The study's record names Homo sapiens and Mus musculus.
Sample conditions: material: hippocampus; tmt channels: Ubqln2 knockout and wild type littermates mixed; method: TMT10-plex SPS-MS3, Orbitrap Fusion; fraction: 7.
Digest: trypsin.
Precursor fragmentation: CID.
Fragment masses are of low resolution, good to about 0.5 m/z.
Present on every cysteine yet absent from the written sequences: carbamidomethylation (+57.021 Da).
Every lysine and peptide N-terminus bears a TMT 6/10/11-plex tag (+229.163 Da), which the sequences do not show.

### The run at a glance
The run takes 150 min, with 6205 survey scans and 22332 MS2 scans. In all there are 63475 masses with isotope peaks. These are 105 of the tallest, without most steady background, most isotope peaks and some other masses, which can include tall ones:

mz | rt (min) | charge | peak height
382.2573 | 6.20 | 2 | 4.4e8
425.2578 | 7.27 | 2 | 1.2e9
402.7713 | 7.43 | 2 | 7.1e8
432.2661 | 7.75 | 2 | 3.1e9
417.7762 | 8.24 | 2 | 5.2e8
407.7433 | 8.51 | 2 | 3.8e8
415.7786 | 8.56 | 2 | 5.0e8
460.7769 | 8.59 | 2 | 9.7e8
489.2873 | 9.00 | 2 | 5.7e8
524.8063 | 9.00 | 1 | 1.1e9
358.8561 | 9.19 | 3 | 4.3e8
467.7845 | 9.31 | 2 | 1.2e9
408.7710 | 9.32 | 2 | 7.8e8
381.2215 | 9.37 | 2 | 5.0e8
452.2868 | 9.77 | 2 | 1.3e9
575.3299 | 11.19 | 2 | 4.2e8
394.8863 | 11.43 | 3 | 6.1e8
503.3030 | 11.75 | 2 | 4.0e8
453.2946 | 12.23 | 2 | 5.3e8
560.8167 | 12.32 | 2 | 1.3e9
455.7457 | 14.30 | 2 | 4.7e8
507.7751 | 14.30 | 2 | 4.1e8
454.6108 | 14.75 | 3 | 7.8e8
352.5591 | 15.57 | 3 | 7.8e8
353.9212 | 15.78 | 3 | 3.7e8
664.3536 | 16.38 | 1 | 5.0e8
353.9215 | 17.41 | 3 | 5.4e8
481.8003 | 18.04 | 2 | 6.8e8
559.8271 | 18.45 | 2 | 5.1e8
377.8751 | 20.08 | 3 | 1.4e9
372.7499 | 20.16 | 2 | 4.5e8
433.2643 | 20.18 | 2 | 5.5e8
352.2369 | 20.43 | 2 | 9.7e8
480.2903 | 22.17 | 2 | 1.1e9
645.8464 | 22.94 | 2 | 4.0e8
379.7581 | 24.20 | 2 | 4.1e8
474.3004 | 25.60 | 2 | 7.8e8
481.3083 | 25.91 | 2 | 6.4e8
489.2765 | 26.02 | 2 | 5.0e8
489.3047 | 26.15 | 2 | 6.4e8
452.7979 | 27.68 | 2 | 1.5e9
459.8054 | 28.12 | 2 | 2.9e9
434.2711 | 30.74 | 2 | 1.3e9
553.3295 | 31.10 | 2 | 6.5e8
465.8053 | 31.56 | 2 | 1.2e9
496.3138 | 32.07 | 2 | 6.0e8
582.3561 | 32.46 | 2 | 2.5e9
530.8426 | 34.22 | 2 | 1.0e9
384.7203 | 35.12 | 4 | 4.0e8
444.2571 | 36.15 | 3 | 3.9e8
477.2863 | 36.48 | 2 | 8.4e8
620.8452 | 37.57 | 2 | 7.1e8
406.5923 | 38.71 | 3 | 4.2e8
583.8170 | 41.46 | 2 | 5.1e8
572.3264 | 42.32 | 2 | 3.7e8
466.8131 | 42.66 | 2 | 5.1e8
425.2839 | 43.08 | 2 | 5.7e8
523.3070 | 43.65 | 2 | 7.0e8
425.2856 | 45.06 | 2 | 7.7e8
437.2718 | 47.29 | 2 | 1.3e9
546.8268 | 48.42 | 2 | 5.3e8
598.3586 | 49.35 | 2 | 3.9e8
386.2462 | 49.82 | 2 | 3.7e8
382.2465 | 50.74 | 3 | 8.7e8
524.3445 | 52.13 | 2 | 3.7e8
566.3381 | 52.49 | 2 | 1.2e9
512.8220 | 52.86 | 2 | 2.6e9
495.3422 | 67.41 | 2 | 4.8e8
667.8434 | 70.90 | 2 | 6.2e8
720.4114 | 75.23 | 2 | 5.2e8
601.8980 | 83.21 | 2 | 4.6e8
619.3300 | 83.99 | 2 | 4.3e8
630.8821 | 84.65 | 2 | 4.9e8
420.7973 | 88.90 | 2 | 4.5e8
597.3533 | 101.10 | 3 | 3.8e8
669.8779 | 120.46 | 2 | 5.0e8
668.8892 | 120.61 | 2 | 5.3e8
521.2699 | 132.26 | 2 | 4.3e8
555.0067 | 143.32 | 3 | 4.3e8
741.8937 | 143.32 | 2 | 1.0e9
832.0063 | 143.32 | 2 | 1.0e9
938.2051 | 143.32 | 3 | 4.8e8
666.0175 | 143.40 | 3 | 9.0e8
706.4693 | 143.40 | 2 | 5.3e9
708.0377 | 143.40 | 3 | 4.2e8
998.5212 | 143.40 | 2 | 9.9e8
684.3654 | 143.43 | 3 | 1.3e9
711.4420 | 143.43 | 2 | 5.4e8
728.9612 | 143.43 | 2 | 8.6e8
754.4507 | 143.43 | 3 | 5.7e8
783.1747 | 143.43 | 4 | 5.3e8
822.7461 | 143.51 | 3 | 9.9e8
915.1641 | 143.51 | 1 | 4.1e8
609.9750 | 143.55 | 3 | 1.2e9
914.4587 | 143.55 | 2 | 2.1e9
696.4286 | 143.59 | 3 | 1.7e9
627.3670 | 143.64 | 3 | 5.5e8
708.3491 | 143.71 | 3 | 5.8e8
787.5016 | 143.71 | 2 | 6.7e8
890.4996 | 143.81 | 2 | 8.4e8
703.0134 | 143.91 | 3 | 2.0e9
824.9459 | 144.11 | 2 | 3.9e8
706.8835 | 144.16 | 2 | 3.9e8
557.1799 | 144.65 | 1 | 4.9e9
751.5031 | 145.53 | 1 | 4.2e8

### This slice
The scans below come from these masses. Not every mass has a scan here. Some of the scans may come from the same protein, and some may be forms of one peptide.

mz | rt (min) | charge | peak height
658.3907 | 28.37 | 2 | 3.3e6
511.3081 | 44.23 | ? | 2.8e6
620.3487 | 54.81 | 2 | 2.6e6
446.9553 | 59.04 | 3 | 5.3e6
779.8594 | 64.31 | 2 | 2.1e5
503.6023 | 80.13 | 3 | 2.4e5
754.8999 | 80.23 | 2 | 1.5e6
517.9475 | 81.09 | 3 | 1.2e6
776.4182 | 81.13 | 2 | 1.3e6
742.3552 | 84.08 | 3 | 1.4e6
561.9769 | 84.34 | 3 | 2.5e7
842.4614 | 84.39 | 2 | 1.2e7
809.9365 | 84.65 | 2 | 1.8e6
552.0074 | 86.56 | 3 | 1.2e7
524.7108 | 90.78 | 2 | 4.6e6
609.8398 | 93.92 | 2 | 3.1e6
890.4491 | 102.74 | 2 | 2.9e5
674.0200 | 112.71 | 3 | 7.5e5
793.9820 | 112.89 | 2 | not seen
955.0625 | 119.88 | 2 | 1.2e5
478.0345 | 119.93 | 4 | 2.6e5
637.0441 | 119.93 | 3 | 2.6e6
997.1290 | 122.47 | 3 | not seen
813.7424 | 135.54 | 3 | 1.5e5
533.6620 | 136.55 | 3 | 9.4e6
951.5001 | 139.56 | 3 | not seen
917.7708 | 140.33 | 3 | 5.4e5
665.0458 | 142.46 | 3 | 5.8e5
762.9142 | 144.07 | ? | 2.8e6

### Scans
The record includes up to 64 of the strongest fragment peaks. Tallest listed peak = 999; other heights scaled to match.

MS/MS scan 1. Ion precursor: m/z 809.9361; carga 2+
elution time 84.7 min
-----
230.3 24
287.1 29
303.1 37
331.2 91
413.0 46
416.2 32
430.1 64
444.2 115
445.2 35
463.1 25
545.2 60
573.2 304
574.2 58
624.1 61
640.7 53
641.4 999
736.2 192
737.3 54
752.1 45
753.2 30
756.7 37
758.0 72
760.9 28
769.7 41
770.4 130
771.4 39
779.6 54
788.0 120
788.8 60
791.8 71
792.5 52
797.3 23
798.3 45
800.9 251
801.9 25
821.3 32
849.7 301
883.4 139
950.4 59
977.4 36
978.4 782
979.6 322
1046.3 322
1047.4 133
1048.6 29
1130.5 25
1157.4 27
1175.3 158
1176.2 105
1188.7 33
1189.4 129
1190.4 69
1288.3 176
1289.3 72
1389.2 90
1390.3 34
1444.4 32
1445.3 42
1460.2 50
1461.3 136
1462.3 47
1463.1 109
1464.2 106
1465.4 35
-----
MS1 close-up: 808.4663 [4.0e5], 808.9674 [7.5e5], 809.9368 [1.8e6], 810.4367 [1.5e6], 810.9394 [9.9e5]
Hits:
  TIEYLQ[Deamidated]PNPASR, 0.98
Ion assignments: 303.1 [a(1)] | 331.2 [b(1)] | 416.2 [a(2)] | 430.1 [y(4)] | 444.2 [b(2)] | 445.2 [b(2) 13C] | 545.2 [a(3)] | 573.2 [b(3)] | 574.2 [b(3) 13C] | 641.4 [y(6)] | 736.2 [b(4)] | 737.3 [b(4) 13C] | 752.1 [y(7)-H2O] | 770.4 [y(7)] | 771.4 [y(7) 13C] | 800.9 [precursor-H2O^2] | 821.3 [a(5)] | 883.4 [y(8)] | 950.4 [a(6)] | 978.4 [b(6)] | 979.6 [b(6) 13C] | 1046.3 [y(9)] | 1047.4 [y(9) 13C] | 1157.4 [y(10)-H2O] | 1175.3 [y(10)] | 1176.2 [y(10) 13C] | 1189.4 [b(8)] | 1190.4 [b(8) 13C] | 1288.3 [y(11)] | 1289.3 [y(11) 13C]

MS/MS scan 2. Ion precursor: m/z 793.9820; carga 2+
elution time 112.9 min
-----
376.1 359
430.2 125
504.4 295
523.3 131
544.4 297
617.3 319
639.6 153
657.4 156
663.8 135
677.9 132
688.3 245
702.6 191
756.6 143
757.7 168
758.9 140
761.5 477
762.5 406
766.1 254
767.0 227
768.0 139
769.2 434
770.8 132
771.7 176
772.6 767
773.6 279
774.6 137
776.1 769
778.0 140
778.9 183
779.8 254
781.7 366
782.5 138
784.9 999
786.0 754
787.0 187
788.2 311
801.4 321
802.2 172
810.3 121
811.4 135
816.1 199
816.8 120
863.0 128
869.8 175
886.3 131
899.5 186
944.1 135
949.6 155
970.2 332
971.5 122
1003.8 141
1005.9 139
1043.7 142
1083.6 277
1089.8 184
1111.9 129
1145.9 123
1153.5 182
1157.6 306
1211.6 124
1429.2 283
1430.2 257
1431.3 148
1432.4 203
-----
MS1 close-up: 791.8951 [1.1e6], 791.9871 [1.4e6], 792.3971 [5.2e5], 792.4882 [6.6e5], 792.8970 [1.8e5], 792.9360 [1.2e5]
Hits:
  AENLELAIQK, 0.99
Ion assignments: 376.1 [y(1)] | 430.2 [b(2)] | 504.4 [y(2)] | 544.4 [b(3)] | 617.3 [y(3)] | 657.4 [b(4)] | 688.3 [y(4)] | 784.9 [precursor-H2O^2] | 801.4 [y(5)] | 802.2 [y(5) 13C] | 899.5 [b(6)] | 970.2 [b(7)] | 1043.7 [y(7)] | 1083.6 [b(8)] | 1157.6 [y(8)] | 1211.6 [b(9)]

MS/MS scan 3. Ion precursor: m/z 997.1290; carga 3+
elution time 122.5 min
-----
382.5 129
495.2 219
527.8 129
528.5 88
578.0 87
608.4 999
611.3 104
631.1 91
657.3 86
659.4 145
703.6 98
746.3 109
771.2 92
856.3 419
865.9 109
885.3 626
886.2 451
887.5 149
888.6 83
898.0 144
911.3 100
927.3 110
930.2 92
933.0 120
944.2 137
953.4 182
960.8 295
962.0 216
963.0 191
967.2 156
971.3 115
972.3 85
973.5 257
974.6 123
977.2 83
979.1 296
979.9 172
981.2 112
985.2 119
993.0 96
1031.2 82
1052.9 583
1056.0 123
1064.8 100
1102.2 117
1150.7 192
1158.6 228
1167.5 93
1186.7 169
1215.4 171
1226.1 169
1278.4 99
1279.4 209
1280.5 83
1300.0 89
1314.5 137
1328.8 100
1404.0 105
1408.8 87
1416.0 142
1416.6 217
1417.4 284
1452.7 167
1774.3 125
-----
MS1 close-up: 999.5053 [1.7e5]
Hits:
  QGLQNDYTEGCYDLLPEADMDRR at M+1, 0.80
Ion assignments: 495.2 [y(8)^2] | 528.5 [b(3)] | 608.4 [y(10)^2] | 746.3 [y(6)-NH3] | 856.3 [y(14)^2] | 885.3 [b(6)] | 886.2 [b(6) 13C] | 887.5 [b(13)^2] | 944.2 [b(14)^2] | 971.3 [y(8)-H2O or y(16)^2] | 1052.9 [y(17)^2] | 1215.4 [y(10)]

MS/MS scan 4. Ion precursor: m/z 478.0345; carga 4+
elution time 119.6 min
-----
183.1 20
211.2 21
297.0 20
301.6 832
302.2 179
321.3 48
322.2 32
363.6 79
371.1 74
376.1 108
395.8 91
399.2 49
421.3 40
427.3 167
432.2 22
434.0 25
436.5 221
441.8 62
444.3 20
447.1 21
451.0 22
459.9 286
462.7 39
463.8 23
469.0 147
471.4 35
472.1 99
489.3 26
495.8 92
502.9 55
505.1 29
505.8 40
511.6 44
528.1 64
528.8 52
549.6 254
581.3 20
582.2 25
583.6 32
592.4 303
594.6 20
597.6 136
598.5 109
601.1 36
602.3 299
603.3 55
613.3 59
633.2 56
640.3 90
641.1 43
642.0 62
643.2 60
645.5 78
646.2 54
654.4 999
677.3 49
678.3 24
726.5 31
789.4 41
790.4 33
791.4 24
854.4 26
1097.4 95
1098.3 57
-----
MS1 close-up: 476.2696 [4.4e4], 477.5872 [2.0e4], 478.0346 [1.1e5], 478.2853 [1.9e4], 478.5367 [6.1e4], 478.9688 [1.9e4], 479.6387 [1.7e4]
Hits:
  ALQALQNEPIPEK, 0.99
Ion assignments: 301.6 [y(3)^2] | 376.1 [y(1)] | 471.4 [y(6)^2] | 505.1 [y(2)] | 549.6 [b(8)^2] | 592.4 [y(8)^2] | 597.6 [b(9)^2] | 602.3 [y(3)] | 603.3 [y(3) 13C] | 613.3 [b(4)] | 640.3 [y(9)-NH3^2 or y(9)-H2O^2] | 654.4 [b(10)^2] | 726.5 [b(5)] | 854.4 [b(6)] | 1097.4 [b(8)] | 1098.3 [b(8) 13C]

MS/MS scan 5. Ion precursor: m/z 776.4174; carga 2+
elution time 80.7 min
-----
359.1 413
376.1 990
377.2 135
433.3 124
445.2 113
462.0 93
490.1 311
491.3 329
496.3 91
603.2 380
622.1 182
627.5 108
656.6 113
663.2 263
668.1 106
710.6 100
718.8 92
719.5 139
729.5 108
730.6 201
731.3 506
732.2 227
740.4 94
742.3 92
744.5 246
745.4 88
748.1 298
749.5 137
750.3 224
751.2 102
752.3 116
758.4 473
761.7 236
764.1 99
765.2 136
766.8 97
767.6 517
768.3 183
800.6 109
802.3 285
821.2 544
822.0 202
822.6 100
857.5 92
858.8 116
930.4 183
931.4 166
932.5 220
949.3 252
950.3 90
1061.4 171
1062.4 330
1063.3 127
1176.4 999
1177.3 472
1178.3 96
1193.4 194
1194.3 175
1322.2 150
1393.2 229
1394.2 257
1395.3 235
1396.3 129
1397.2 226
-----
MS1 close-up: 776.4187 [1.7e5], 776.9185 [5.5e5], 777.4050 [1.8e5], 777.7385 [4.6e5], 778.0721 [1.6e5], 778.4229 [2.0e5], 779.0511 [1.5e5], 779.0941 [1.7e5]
Hits:
  EMLQAQMDK, 0.99
Ion assignments: 359.1 [b(1)] | 376.1 [y(1)] | 377.2 [y(1) 13C] | 490.1 [b(2)] | 491.3 [y(2)] | 603.2 [b(3)] | 622.1 [y(3)] | 731.3 [b(4)] | 732.2 [b(4) 13C] | 750.3 [y(4)] | 751.2 [y(4) 13C] | 767.6 [precursor-H2O^2] | 802.3 [b(5)] | 821.2 [y(5)] | 822.0 [y(5) 13C] | 930.4 [b(6)] | 949.3 [y(6)] | 950.3 [y(6) 13C] | 1061.4 [b(7)] | 1062.4 [y(7)] | 1063.3 [y(7) 13C] | 1176.4 [b(8)] | 1177.3 [b(8) 13C] | 1193.4 [y(8)] | 1194.3 [y(8) 13C]

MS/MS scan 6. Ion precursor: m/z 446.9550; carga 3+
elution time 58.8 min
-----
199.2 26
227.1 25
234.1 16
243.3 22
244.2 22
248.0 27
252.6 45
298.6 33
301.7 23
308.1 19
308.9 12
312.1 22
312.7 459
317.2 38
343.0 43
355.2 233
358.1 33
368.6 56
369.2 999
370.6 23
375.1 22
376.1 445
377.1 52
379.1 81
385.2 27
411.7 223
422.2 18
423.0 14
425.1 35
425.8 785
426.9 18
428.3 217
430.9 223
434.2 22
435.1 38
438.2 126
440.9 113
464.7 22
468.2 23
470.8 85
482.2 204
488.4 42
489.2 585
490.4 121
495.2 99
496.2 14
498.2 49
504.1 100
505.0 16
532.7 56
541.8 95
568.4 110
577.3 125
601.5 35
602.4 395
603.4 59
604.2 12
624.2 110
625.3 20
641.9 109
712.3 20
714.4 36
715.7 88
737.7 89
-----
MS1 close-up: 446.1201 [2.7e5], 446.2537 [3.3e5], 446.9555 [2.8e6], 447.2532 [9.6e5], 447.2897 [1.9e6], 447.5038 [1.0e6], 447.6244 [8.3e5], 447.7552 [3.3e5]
Hits:
  QHEIILK, 0.99
Ion assignments: 312.7 [b(3)^2] | 369.2 [b(4)^2] | 376.1 [y(1)] | 377.1 [y(1) 13C] | 425.8 [b(5)^2] | 440.9 [precursor-H2O^3] | 482.2 [b(6)^2 or y(6)-H2O^2] | 489.2 [y(2)] | 490.4 [y(2) 13C] | 495.2 [b(2)] | 496.2 [b(2) 13C] | 602.4 [y(3)] | 603.4 [y(3) 13C] | 624.2 [b(3)] | 625.3 [b(3) 13C]

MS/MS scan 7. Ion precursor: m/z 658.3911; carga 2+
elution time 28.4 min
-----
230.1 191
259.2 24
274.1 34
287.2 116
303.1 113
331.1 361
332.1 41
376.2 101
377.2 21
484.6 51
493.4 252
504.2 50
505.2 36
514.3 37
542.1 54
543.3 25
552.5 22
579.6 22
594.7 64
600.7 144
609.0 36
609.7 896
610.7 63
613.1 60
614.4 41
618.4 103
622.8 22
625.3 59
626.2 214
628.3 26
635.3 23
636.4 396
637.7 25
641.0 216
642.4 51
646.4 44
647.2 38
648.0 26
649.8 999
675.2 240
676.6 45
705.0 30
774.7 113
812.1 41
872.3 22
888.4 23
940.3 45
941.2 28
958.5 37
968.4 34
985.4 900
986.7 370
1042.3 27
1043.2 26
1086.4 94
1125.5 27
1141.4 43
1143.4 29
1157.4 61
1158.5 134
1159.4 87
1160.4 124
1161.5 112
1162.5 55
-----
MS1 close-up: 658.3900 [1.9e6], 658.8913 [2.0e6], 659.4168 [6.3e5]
Hits:
  TPNVGNQK, 0.99
Ion assignments: 303.1 [a(1)] | 331.1 [b(1)] | 376.2 [y(1)] | 377.2 [y(1) 13C] | 493.4 [y(7)^2] | 504.2 [y(2)] | 514.3 [a(3)] | 542.1 [b(3)] | 618.4 [y(3)] | 675.2 [y(4)] | 888.4 [y(6)] | 940.3 [b(7)] | 941.2 [b(7) 13C] | 968.4 [y(7)-NH3] | 985.4 [y(7)]

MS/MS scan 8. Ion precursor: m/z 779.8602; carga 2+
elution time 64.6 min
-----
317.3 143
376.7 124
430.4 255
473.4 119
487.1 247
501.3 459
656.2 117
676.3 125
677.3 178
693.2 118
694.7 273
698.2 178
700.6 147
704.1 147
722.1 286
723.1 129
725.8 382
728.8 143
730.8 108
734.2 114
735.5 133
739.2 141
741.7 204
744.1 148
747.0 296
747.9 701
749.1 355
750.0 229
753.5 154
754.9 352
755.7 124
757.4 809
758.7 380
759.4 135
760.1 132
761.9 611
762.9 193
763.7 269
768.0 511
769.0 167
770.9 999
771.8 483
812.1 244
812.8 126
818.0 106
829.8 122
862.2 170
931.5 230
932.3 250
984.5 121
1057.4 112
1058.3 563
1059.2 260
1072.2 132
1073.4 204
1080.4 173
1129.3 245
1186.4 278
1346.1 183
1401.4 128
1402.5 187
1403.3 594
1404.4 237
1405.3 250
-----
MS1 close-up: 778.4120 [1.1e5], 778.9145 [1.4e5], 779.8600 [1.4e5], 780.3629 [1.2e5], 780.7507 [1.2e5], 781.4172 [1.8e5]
Hits:
  SIAPQCWNCGH, 0.98
Ion assignments: 317.3 [b(1)] | 430.4 [b(2)] | 473.4 [a(3)] | 487.1 [y(4)] | 501.3 [b(3)] | 656.2 [y(5)-NH3] | 770.9 [precursor-H2O^2] | 1058.3 [y(8)] | 1059.2 [y(8) 13C] | 1129.3 [y(9)] | 1186.4 [b(8)]

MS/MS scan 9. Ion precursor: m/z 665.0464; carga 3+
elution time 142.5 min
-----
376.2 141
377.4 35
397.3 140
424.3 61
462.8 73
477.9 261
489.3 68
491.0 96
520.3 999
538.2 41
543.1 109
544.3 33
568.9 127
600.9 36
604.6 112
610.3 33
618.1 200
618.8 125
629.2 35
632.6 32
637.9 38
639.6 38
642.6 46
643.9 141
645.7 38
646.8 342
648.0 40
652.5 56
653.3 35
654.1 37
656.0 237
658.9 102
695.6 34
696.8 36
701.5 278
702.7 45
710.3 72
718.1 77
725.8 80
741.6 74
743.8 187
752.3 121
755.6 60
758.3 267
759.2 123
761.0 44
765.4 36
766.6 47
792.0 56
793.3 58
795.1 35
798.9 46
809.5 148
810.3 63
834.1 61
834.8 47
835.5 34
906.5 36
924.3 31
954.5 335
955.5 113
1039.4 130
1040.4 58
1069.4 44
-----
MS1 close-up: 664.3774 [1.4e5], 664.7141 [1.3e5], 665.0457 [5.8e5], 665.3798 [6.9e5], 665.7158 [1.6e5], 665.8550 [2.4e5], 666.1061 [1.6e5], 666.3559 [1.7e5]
Hits:
  ALELHMDPVGPLDK, 0.99
Ion assignments: 376.2 [y(1)] | 377.4 [y(1) 13C] | 397.3 [b(5)^2] | 477.9 [y(7)^2] | 491.0 [y(2)] | 520.3 [b(7)^2] | 543.1 [b(3)] | 544.3 [b(3) 13C] | 568.9 [b(8)^2] | 600.9 [y(9)^2] | 618.1 [b(9)^2] | 646.8 [b(10)^2] | 656.0 [b(4)] | 658.9 [precursor-H2O^3] | 701.5 [y(4)] | 702.7 [y(4) 13C] | 725.8 [y(11)^2] | 752.3 [b(12)^2] | 758.3 [y(5)] | 759.2 [y(5) 13C] | 793.3 [b(5)] | 809.5 [b(13)^2] | 924.3 [b(6)] | 954.5 [y(7)] | 955.5 [y(7) 13C] | 1039.4 [b(7)] | 1040.4 [b(7) 13C] | 1069.4 [y(8)]

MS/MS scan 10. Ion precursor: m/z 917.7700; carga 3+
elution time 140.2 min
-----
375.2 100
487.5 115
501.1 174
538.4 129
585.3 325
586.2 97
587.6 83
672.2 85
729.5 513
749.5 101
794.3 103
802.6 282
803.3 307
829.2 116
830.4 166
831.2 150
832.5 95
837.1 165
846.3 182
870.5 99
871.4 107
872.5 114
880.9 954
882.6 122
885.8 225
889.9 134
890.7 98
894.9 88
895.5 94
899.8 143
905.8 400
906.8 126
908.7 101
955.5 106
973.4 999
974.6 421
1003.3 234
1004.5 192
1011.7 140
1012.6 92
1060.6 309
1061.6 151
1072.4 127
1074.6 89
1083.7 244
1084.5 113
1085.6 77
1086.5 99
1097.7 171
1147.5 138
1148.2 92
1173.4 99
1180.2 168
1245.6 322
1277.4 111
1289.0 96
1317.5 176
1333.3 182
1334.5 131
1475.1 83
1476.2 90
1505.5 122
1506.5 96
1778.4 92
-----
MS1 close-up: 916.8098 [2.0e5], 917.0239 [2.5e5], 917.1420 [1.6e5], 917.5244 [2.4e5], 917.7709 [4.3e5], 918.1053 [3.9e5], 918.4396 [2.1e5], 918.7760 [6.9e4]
Hits:
  YFSGGESDTGSSAESSPFGSPLLSR, 0.99
Ion assignments: 375.2 [y(3)] | 487.5 [y(9)^2] | 585.3 [y(5)] | 586.2 [y(5) 13C] | 672.2 [y(6)] | 729.5 [y(7)] | 803.3 [b(14)^2] | 846.3 [b(15)^2] | 870.5 [b(6)] | 880.9 [b(16)-H2O^2] | 889.9 [b(16)^2] | 955.5 [y(9)-H2O] | 973.4 [y(9)] | 974.6 [y(9) 13C] | 1060.6 [y(10)] | 1061.6 [y(10) 13C] | 1072.4 [b(8)] | 1147.5 [y(11)] | 1173.4 [b(9)] | 1180.2 [y(24)^2 or b(22)-H2O^2] | 1245.6 [b(23)^2] | 1289.0 [b(24)^2] | 1317.5 [b(11)]

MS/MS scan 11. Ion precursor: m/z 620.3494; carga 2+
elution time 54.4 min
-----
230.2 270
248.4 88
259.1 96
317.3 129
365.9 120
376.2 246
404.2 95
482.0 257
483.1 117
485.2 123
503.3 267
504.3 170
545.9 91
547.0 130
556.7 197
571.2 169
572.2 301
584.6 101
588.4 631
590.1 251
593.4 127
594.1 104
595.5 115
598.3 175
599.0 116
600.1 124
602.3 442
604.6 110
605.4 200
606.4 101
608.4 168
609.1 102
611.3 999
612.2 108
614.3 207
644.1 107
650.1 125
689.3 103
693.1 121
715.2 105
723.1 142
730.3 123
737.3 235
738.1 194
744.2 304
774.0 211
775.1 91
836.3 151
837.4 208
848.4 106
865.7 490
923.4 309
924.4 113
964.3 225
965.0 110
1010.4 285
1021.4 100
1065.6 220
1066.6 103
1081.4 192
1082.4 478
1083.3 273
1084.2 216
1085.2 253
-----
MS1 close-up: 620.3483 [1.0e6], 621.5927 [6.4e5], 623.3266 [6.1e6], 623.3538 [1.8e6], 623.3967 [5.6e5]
Hits:
  SSVSFQVTR, 0.99
Ion assignments: 259.1 [y(2)-NH3] | 376.2 [a(2)] | 404.2 [b(2)] | 485.2 [b(3)-H2O or y(4)-H2O] | 503.3 [b(3) or y(4)] | 572.2 [b(4)-H2O] | 590.1 [b(4)] | 611.3 [precursor-H2O^2] | 650.1 [y(5)] | 737.3 [y(6) or b(5)] | 836.3 [y(7)] | 848.4 [b(6)-NH3] | 923.4 [y(8)] | 924.4 [y(8) 13C] | 964.3 [b(7)] | 1065.6 [b(8)] | 1066.6 [b(8) 13C]

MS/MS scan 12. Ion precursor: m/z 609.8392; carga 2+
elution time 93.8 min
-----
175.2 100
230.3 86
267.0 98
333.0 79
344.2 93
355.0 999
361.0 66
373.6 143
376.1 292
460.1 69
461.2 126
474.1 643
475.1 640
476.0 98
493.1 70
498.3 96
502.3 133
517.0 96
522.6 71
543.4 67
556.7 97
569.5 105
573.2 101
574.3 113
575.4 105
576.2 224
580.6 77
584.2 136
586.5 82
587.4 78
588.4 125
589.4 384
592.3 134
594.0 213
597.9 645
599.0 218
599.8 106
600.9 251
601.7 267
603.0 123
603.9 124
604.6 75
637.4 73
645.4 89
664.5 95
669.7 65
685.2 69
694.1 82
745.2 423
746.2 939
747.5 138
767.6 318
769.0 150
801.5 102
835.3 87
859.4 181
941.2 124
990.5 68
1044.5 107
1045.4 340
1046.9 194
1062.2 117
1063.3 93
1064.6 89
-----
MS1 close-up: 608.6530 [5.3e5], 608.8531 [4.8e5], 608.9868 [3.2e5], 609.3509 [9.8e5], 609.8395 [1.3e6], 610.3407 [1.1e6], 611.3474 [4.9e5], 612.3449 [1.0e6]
Hits:
  MVLGDIADR, 0.95
Ion assignments: 175.2 [y(1)] | 333.0 [a(1)] | 460.1 [b(2)] | 474.1 [y(4)] | 573.2 [b(3)] | 589.4 [y(5)] | 600.9 [precursor-H2O^2] | 745.2 [b(5)] | 1044.5 [b(8)]

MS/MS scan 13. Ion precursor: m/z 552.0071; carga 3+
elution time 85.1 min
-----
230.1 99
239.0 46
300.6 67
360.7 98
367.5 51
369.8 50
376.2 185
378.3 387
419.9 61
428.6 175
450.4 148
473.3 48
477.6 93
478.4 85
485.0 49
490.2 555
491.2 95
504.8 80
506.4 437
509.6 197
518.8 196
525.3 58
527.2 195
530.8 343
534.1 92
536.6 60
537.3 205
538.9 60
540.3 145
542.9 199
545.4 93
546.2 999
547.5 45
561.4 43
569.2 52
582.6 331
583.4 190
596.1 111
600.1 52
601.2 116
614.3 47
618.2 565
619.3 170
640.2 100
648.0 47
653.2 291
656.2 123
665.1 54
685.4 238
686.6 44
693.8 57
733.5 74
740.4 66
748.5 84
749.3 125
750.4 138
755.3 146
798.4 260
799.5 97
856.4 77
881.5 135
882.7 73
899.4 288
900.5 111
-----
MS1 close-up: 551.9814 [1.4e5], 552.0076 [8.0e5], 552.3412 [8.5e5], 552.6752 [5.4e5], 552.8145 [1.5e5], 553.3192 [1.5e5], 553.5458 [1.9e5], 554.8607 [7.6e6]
Hits:
  IGITAITHQNK, 0.99
Ion assignments: 376.2 [y(1)] | 378.3 [y(4)^2] | 428.6 [y(5)^2] | 450.4 [b(7)^2] | 473.3 [y(2)-NH3] | 490.2 [y(2)] | 491.2 [y(2) 13C] | 518.8 [b(8)^2] | 546.2 [precursor-H2O^3] | 582.6 [b(9)^2] | 614.3 [b(4)] | 618.2 [y(3)] | 619.3 [y(3) 13C] | 656.2 [y(10)^2] | 685.4 [b(5)] | 755.3 [y(4)] | 798.4 [b(6)] | 799.5 [b(6) 13C] | 856.4 [y(5)] | 881.5 [b(7)-H2O] | 899.4 [b(7)] | 900.5 [b(7) 13C]

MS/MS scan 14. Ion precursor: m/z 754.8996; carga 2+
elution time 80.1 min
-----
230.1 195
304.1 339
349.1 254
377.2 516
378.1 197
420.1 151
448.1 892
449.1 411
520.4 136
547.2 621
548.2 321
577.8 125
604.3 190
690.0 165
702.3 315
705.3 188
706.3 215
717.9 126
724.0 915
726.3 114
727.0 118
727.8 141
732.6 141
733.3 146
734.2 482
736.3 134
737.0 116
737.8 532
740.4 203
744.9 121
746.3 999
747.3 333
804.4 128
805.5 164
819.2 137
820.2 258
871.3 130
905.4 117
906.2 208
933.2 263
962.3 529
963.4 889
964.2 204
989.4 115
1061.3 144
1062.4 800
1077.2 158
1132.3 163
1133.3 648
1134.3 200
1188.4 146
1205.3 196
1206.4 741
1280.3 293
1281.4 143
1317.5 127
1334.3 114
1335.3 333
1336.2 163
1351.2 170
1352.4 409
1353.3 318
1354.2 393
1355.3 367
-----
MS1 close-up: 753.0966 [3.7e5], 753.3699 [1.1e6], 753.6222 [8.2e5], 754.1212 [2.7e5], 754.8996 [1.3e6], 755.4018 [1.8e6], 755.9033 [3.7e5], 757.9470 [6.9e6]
Hits:
  FAVGTGGLGSEER, 0.99
Ion assignments: 304.1 [y(2)] | 349.1 [a(1)] | 377.2 [b(1)] | 420.1 [a(2)] | 448.1 [b(2)] | 547.2 [b(3)] | 604.3 [b(4)] | 705.3 [b(5)] | 747.3 [y(7)] | 804.4 [y(8)] | 905.4 [y(9)] | 962.3 [y(10)] | 989.4 [b(9)] | 1061.3 [y(11)] | 1132.3 [y(12)]

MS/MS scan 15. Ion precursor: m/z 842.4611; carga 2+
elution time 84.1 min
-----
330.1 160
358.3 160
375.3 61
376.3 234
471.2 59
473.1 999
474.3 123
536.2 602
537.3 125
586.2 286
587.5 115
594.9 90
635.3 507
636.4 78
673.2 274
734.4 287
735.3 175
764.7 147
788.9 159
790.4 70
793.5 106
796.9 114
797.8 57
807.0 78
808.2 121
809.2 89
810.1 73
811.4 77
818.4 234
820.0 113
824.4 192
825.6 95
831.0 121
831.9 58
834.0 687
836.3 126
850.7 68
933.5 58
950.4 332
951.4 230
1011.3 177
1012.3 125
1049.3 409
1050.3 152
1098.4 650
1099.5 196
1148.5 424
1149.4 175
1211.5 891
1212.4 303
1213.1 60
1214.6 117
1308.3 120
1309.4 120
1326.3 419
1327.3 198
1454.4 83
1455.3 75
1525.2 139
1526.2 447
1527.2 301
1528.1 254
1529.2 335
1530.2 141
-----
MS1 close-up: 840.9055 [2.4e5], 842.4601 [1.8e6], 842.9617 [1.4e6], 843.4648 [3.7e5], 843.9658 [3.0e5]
Hits:
  QDISYNVVCK, 0.99
Ion assignments: 330.1 [a(1)] | 376.3 [y(1)] | 473.1 [b(2)] | 474.3 [b(2) 13C] | 536.2 [y(2)] | 537.3 [y(2) 13C] | 586.2 [b(3)] | 635.3 [y(3)] | 636.4 [y(3) 13C] | 673.2 [b(4)] | 734.4 [y(4)] | 735.3 [y(4) 13C] | 818.4 [b(5)-H2O] | 836.3 [b(5)] | 933.5 [b(6)-NH3] | 950.4 [b(6)] | 951.4 [b(6) 13C] | 1011.3 [y(6)] | 1012.3 [y(6) 13C] | 1049.3 [b(7)] | 1050.3 [b(7) 13C] | 1098.4 [y(7)] | 1099.5 [y(7) 13C] | 1148.5 [b(8)] | 1149.4 [b(8) 13C] | 1211.5 [y(8)] | 1212.4 [y(8) 13C]

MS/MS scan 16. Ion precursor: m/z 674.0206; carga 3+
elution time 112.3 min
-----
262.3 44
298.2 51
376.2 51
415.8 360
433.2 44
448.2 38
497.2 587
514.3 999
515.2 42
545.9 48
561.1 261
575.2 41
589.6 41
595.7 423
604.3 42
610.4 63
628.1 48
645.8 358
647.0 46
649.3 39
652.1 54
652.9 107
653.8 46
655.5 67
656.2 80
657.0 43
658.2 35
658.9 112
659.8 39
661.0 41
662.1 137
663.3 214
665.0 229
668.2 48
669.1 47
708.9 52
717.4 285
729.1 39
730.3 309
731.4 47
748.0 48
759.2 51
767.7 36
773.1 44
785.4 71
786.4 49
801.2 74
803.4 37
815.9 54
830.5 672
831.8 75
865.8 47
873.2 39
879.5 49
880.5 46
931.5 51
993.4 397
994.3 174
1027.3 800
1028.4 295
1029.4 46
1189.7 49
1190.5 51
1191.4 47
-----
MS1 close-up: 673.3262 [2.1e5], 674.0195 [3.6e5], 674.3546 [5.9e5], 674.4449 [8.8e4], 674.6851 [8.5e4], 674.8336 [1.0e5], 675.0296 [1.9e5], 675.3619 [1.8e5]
Hits:
  SDTAIIYPEAPEELSR, 0.90
Ion assignments: 415.8 [b(6)^2] | 497.2 [b(7)^2] | 514.3 [y(9)^2] | 595.7 [y(10)^2] | 604.3 [b(4)] | 610.4 [b(9)^2] | 645.8 [b(10)^2] | 708.9 [y(12)^2] | 717.4 [b(5)] | 730.3 [y(6)] | 731.4 [y(6) 13C] | 801.2 [y(7)] | 830.5 [b(6)] | 993.4 [b(7)] | 994.3 [b(7) 13C] | 1027.3 [y(9)] | 1028.4 [y(9) 13C] | 1190.5 [y(10)] | 1191.4 [y(10) 13C]

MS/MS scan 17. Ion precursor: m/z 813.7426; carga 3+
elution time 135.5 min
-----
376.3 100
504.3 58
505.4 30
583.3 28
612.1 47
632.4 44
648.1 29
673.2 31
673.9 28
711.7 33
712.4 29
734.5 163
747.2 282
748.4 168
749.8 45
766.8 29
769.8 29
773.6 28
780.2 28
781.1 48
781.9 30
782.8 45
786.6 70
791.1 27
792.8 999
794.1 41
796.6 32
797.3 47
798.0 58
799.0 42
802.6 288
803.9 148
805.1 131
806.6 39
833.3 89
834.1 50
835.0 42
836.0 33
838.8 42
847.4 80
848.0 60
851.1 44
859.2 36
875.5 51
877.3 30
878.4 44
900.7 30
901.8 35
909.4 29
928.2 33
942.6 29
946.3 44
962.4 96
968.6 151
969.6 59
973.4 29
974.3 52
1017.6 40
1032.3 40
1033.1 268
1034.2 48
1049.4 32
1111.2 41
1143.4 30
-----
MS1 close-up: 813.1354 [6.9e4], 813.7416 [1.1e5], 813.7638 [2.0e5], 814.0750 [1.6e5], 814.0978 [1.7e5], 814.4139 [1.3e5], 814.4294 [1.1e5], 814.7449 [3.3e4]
Hits: unknown

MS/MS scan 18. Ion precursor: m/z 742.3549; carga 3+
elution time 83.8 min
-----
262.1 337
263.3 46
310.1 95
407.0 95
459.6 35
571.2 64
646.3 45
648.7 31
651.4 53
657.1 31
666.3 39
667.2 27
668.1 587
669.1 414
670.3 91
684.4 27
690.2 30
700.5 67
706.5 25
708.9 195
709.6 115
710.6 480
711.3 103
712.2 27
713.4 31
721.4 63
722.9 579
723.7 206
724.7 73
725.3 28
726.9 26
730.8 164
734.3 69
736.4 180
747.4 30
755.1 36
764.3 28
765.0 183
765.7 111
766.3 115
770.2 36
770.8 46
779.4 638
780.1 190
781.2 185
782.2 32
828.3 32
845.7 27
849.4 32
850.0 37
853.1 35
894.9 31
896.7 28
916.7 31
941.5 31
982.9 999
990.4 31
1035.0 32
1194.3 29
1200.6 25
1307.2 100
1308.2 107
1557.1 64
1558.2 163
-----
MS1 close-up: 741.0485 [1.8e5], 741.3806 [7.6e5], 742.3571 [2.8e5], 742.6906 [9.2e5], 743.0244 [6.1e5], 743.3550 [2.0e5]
Hits:
  DFGSEPQMADHLPPPDSR, 0.90
Ion assignments: 262.1 [y(2)] | 459.6 [y(8)^2] | 571.2 [y(5)] | 668.1 [y(6)] | 722.9 [b(11)^2] | 730.8 [y(13)^2] | 736.4 [precursor-H2O^3] | 765.0 [b(5)] | 770.2 [b(12)-H2O^2] | 779.4 [b(12)^2] | 982.9 [b(16)^2] | 990.4 [b(7)] | 1307.2 [b(10)]

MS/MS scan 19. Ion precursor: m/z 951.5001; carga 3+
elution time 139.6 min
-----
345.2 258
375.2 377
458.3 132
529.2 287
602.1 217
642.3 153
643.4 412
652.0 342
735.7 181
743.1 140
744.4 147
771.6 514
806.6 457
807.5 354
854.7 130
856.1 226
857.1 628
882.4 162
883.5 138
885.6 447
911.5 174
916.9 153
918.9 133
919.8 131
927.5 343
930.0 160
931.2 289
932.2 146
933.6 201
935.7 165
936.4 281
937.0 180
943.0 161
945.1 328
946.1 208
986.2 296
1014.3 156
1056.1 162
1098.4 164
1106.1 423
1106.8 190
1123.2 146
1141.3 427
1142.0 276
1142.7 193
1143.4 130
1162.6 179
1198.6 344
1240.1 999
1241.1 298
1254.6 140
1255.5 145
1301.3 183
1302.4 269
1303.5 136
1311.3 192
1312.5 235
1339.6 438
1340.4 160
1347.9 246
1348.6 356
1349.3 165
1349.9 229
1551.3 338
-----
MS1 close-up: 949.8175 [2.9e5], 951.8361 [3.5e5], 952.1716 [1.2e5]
Hits:
  DIAITSDKPAAAVGMAGSFTDAER, 0.99
Ion assignments: 345.2 [b(1)] | 375.2 [y(3)] | 458.3 [b(2)] | 529.2 [b(3)] | 642.3 [b(4)] | 652.0 [b(8)^2] | 735.7 [b(10)^2] | 743.1 [b(5)] | 771.6 [b(11)^2] | 806.6 [b(12)^2] | 882.4 [y(8)] | 986.2 [b(16)^2] | 1014.3 [b(17)^2] | 1106.1 [y(20)^2] | 1141.3 [y(11)] | 1162.6 [y(21)^2] | 1198.6 [y(22)^2] | 1240.1 [b(21)^2] | 1254.6 [y(23)^2] | 1311.3 [y(13)] | 1339.6 [b(23)^2]

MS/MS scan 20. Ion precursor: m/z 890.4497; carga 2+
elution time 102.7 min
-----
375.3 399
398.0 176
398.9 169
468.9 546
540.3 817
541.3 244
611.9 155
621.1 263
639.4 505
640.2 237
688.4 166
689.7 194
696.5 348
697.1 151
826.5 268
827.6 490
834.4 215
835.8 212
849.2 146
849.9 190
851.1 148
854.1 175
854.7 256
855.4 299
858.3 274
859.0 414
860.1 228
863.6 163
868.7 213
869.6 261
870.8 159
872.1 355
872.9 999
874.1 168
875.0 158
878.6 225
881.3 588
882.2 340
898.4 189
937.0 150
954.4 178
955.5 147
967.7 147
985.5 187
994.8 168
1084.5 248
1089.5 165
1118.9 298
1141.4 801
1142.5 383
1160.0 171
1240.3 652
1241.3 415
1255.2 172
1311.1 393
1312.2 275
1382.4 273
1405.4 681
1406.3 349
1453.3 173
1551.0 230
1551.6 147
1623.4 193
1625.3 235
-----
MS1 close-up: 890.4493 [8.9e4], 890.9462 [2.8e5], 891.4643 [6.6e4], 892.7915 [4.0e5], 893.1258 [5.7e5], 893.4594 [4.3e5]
Against scan 19, the neutral mass is about 1072.59 Da lighter. The peaks in common include that scan's y(3), y(11) and y(13).
Hits:
  PAAAVGMAGSFTDAER, 0.99
Ion assignments: 375.3 [y(3)] | 398.0 [b(2)] | 468.9 [b(3)] | 540.3 [b(4)] | 541.3 [b(4) 13C] | 621.1 [b(5)-H2O or y(12)^2] | 639.4 [b(5)] | 696.5 [b(6)] | 827.6 [b(7)] | 881.3 [precursor-H2O^2] | 898.4 [b(8)] | 1084.5 [y(10)] | 1141.4 [y(11)] | 1142.5 [y(11) 13C] | 1240.3 [y(12)] | 1241.3 [y(12) 13C] | 1311.1 [y(13)] | 1312.2 [y(13) 13C] | 1382.4 [y(14)] | 1405.4 [b(13)] | 1406.3 [b(13) 13C] | 1453.3 [y(15)]

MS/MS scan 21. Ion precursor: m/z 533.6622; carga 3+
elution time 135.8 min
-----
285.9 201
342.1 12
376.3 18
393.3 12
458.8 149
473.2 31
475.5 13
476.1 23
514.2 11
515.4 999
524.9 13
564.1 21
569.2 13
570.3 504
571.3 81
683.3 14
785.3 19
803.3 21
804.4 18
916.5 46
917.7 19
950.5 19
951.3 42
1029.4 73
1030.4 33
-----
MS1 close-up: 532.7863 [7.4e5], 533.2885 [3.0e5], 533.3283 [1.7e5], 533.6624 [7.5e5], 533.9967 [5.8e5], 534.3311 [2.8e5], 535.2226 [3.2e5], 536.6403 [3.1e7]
Hits:
  SANGLLMLPPK, 0.99
Ion assignments: 285.9 [y(3)^2] | 458.8 [b(7)^2] | 473.2 [y(2)] | 515.4 [b(8)^2] | 564.1 [b(9)^2] | 570.3 [y(3)] | 571.3 [y(3) 13C] | 785.3 [b(6)] | 916.5 [b(7)] | 917.7 [b(7) 13C] | 1029.4 [b(8)] | 1030.4 [b(8) 13C]

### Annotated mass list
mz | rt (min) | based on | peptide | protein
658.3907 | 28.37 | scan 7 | TPNVGNQK | Dmxl1
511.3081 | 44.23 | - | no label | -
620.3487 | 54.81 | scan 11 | SSVSFQVTR | Cadm3
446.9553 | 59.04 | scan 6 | QHEIILK | Ylpm1
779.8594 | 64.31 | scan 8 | SIAPQCWNCGH | Hscb
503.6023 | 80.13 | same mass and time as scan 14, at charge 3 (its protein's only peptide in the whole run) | FAVGTGGLGSEER | B3galt6 (rests on one peptide)
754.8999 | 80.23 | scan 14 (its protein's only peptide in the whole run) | FAVGTGGLGSEER | B3galt6 (rests on one peptide)
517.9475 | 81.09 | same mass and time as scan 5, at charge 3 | EMLQAQMDK | Gcn1
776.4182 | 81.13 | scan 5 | EMLQAQMDK | Gcn1
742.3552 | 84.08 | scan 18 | DFGSEPQMADHLPPPDSR | Ylpm1
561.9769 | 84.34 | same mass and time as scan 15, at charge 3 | QDISYNVVCK | Epha4
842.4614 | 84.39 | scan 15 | QDISYNVVCK | Epha4
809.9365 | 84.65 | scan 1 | TIEYLQ[Deamidated]PNPASR | Sh3gl2 (or a close relative)
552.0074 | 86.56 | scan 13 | IGITAITHQNK | Epha4
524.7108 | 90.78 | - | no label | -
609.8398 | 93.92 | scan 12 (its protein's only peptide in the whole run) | MVLGDIADR | Snrk (rests on one peptide)
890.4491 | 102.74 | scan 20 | PAAAVGMAGSFTDAER | Kif5b
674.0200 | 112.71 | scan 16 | SDTAIIYPEAPEELSR | Zeb2
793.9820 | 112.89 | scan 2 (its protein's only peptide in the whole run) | AENLELAIQK | Pald1 (rests on one peptide)
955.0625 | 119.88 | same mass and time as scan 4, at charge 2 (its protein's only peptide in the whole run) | ALQALQNEPIPEK | Stau2 (rests on one peptide)
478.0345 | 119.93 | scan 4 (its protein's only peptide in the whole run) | ALQALQNEPIPEK | Stau2 (rests on one peptide)
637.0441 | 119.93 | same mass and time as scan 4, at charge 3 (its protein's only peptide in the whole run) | ALQALQNEPIPEK | Stau2 (rests on one peptide)
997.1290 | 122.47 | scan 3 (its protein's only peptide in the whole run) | QGLQNDYTEGCYDLLPEADMDRR at M+1 (uncertain) | Depdc5, if the peptide is right (rests on one peptide)
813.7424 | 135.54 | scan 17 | no label | -
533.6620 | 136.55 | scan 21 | SANGLLMLPPK | Gphn
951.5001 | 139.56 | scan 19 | DIAITSDKPAAAVGMAGSFTDAER | Kif5b
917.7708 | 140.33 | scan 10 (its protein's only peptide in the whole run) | YFSGGESDTGSSAESSPFGSPLLSR | C2cd4c (rests on one peptide)
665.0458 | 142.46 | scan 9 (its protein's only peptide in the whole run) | ALELHMDPVGPLDK | Tmem59l (rests on one peptide)
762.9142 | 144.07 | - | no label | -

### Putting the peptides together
- Scans 6 and 18: 2 peptides of YLP motif-containing protein 1 (Ylpm1, D3YWX2). These scans cover residues 1447-1453 and 1473-1490 of its 2139 residues.
- Scans 13 and 15: 2 peptides of Ephrin type-A receptor 4 (Epha4, Q03137). These scans cover residues 358-367 and 954-964 of its 986 residues.
- Scans 19 and 20: 2 peptides of Kinesin-1 heavy chain (Kif5b, Q61768). These scans cover residues 395-418 of its 963 residues.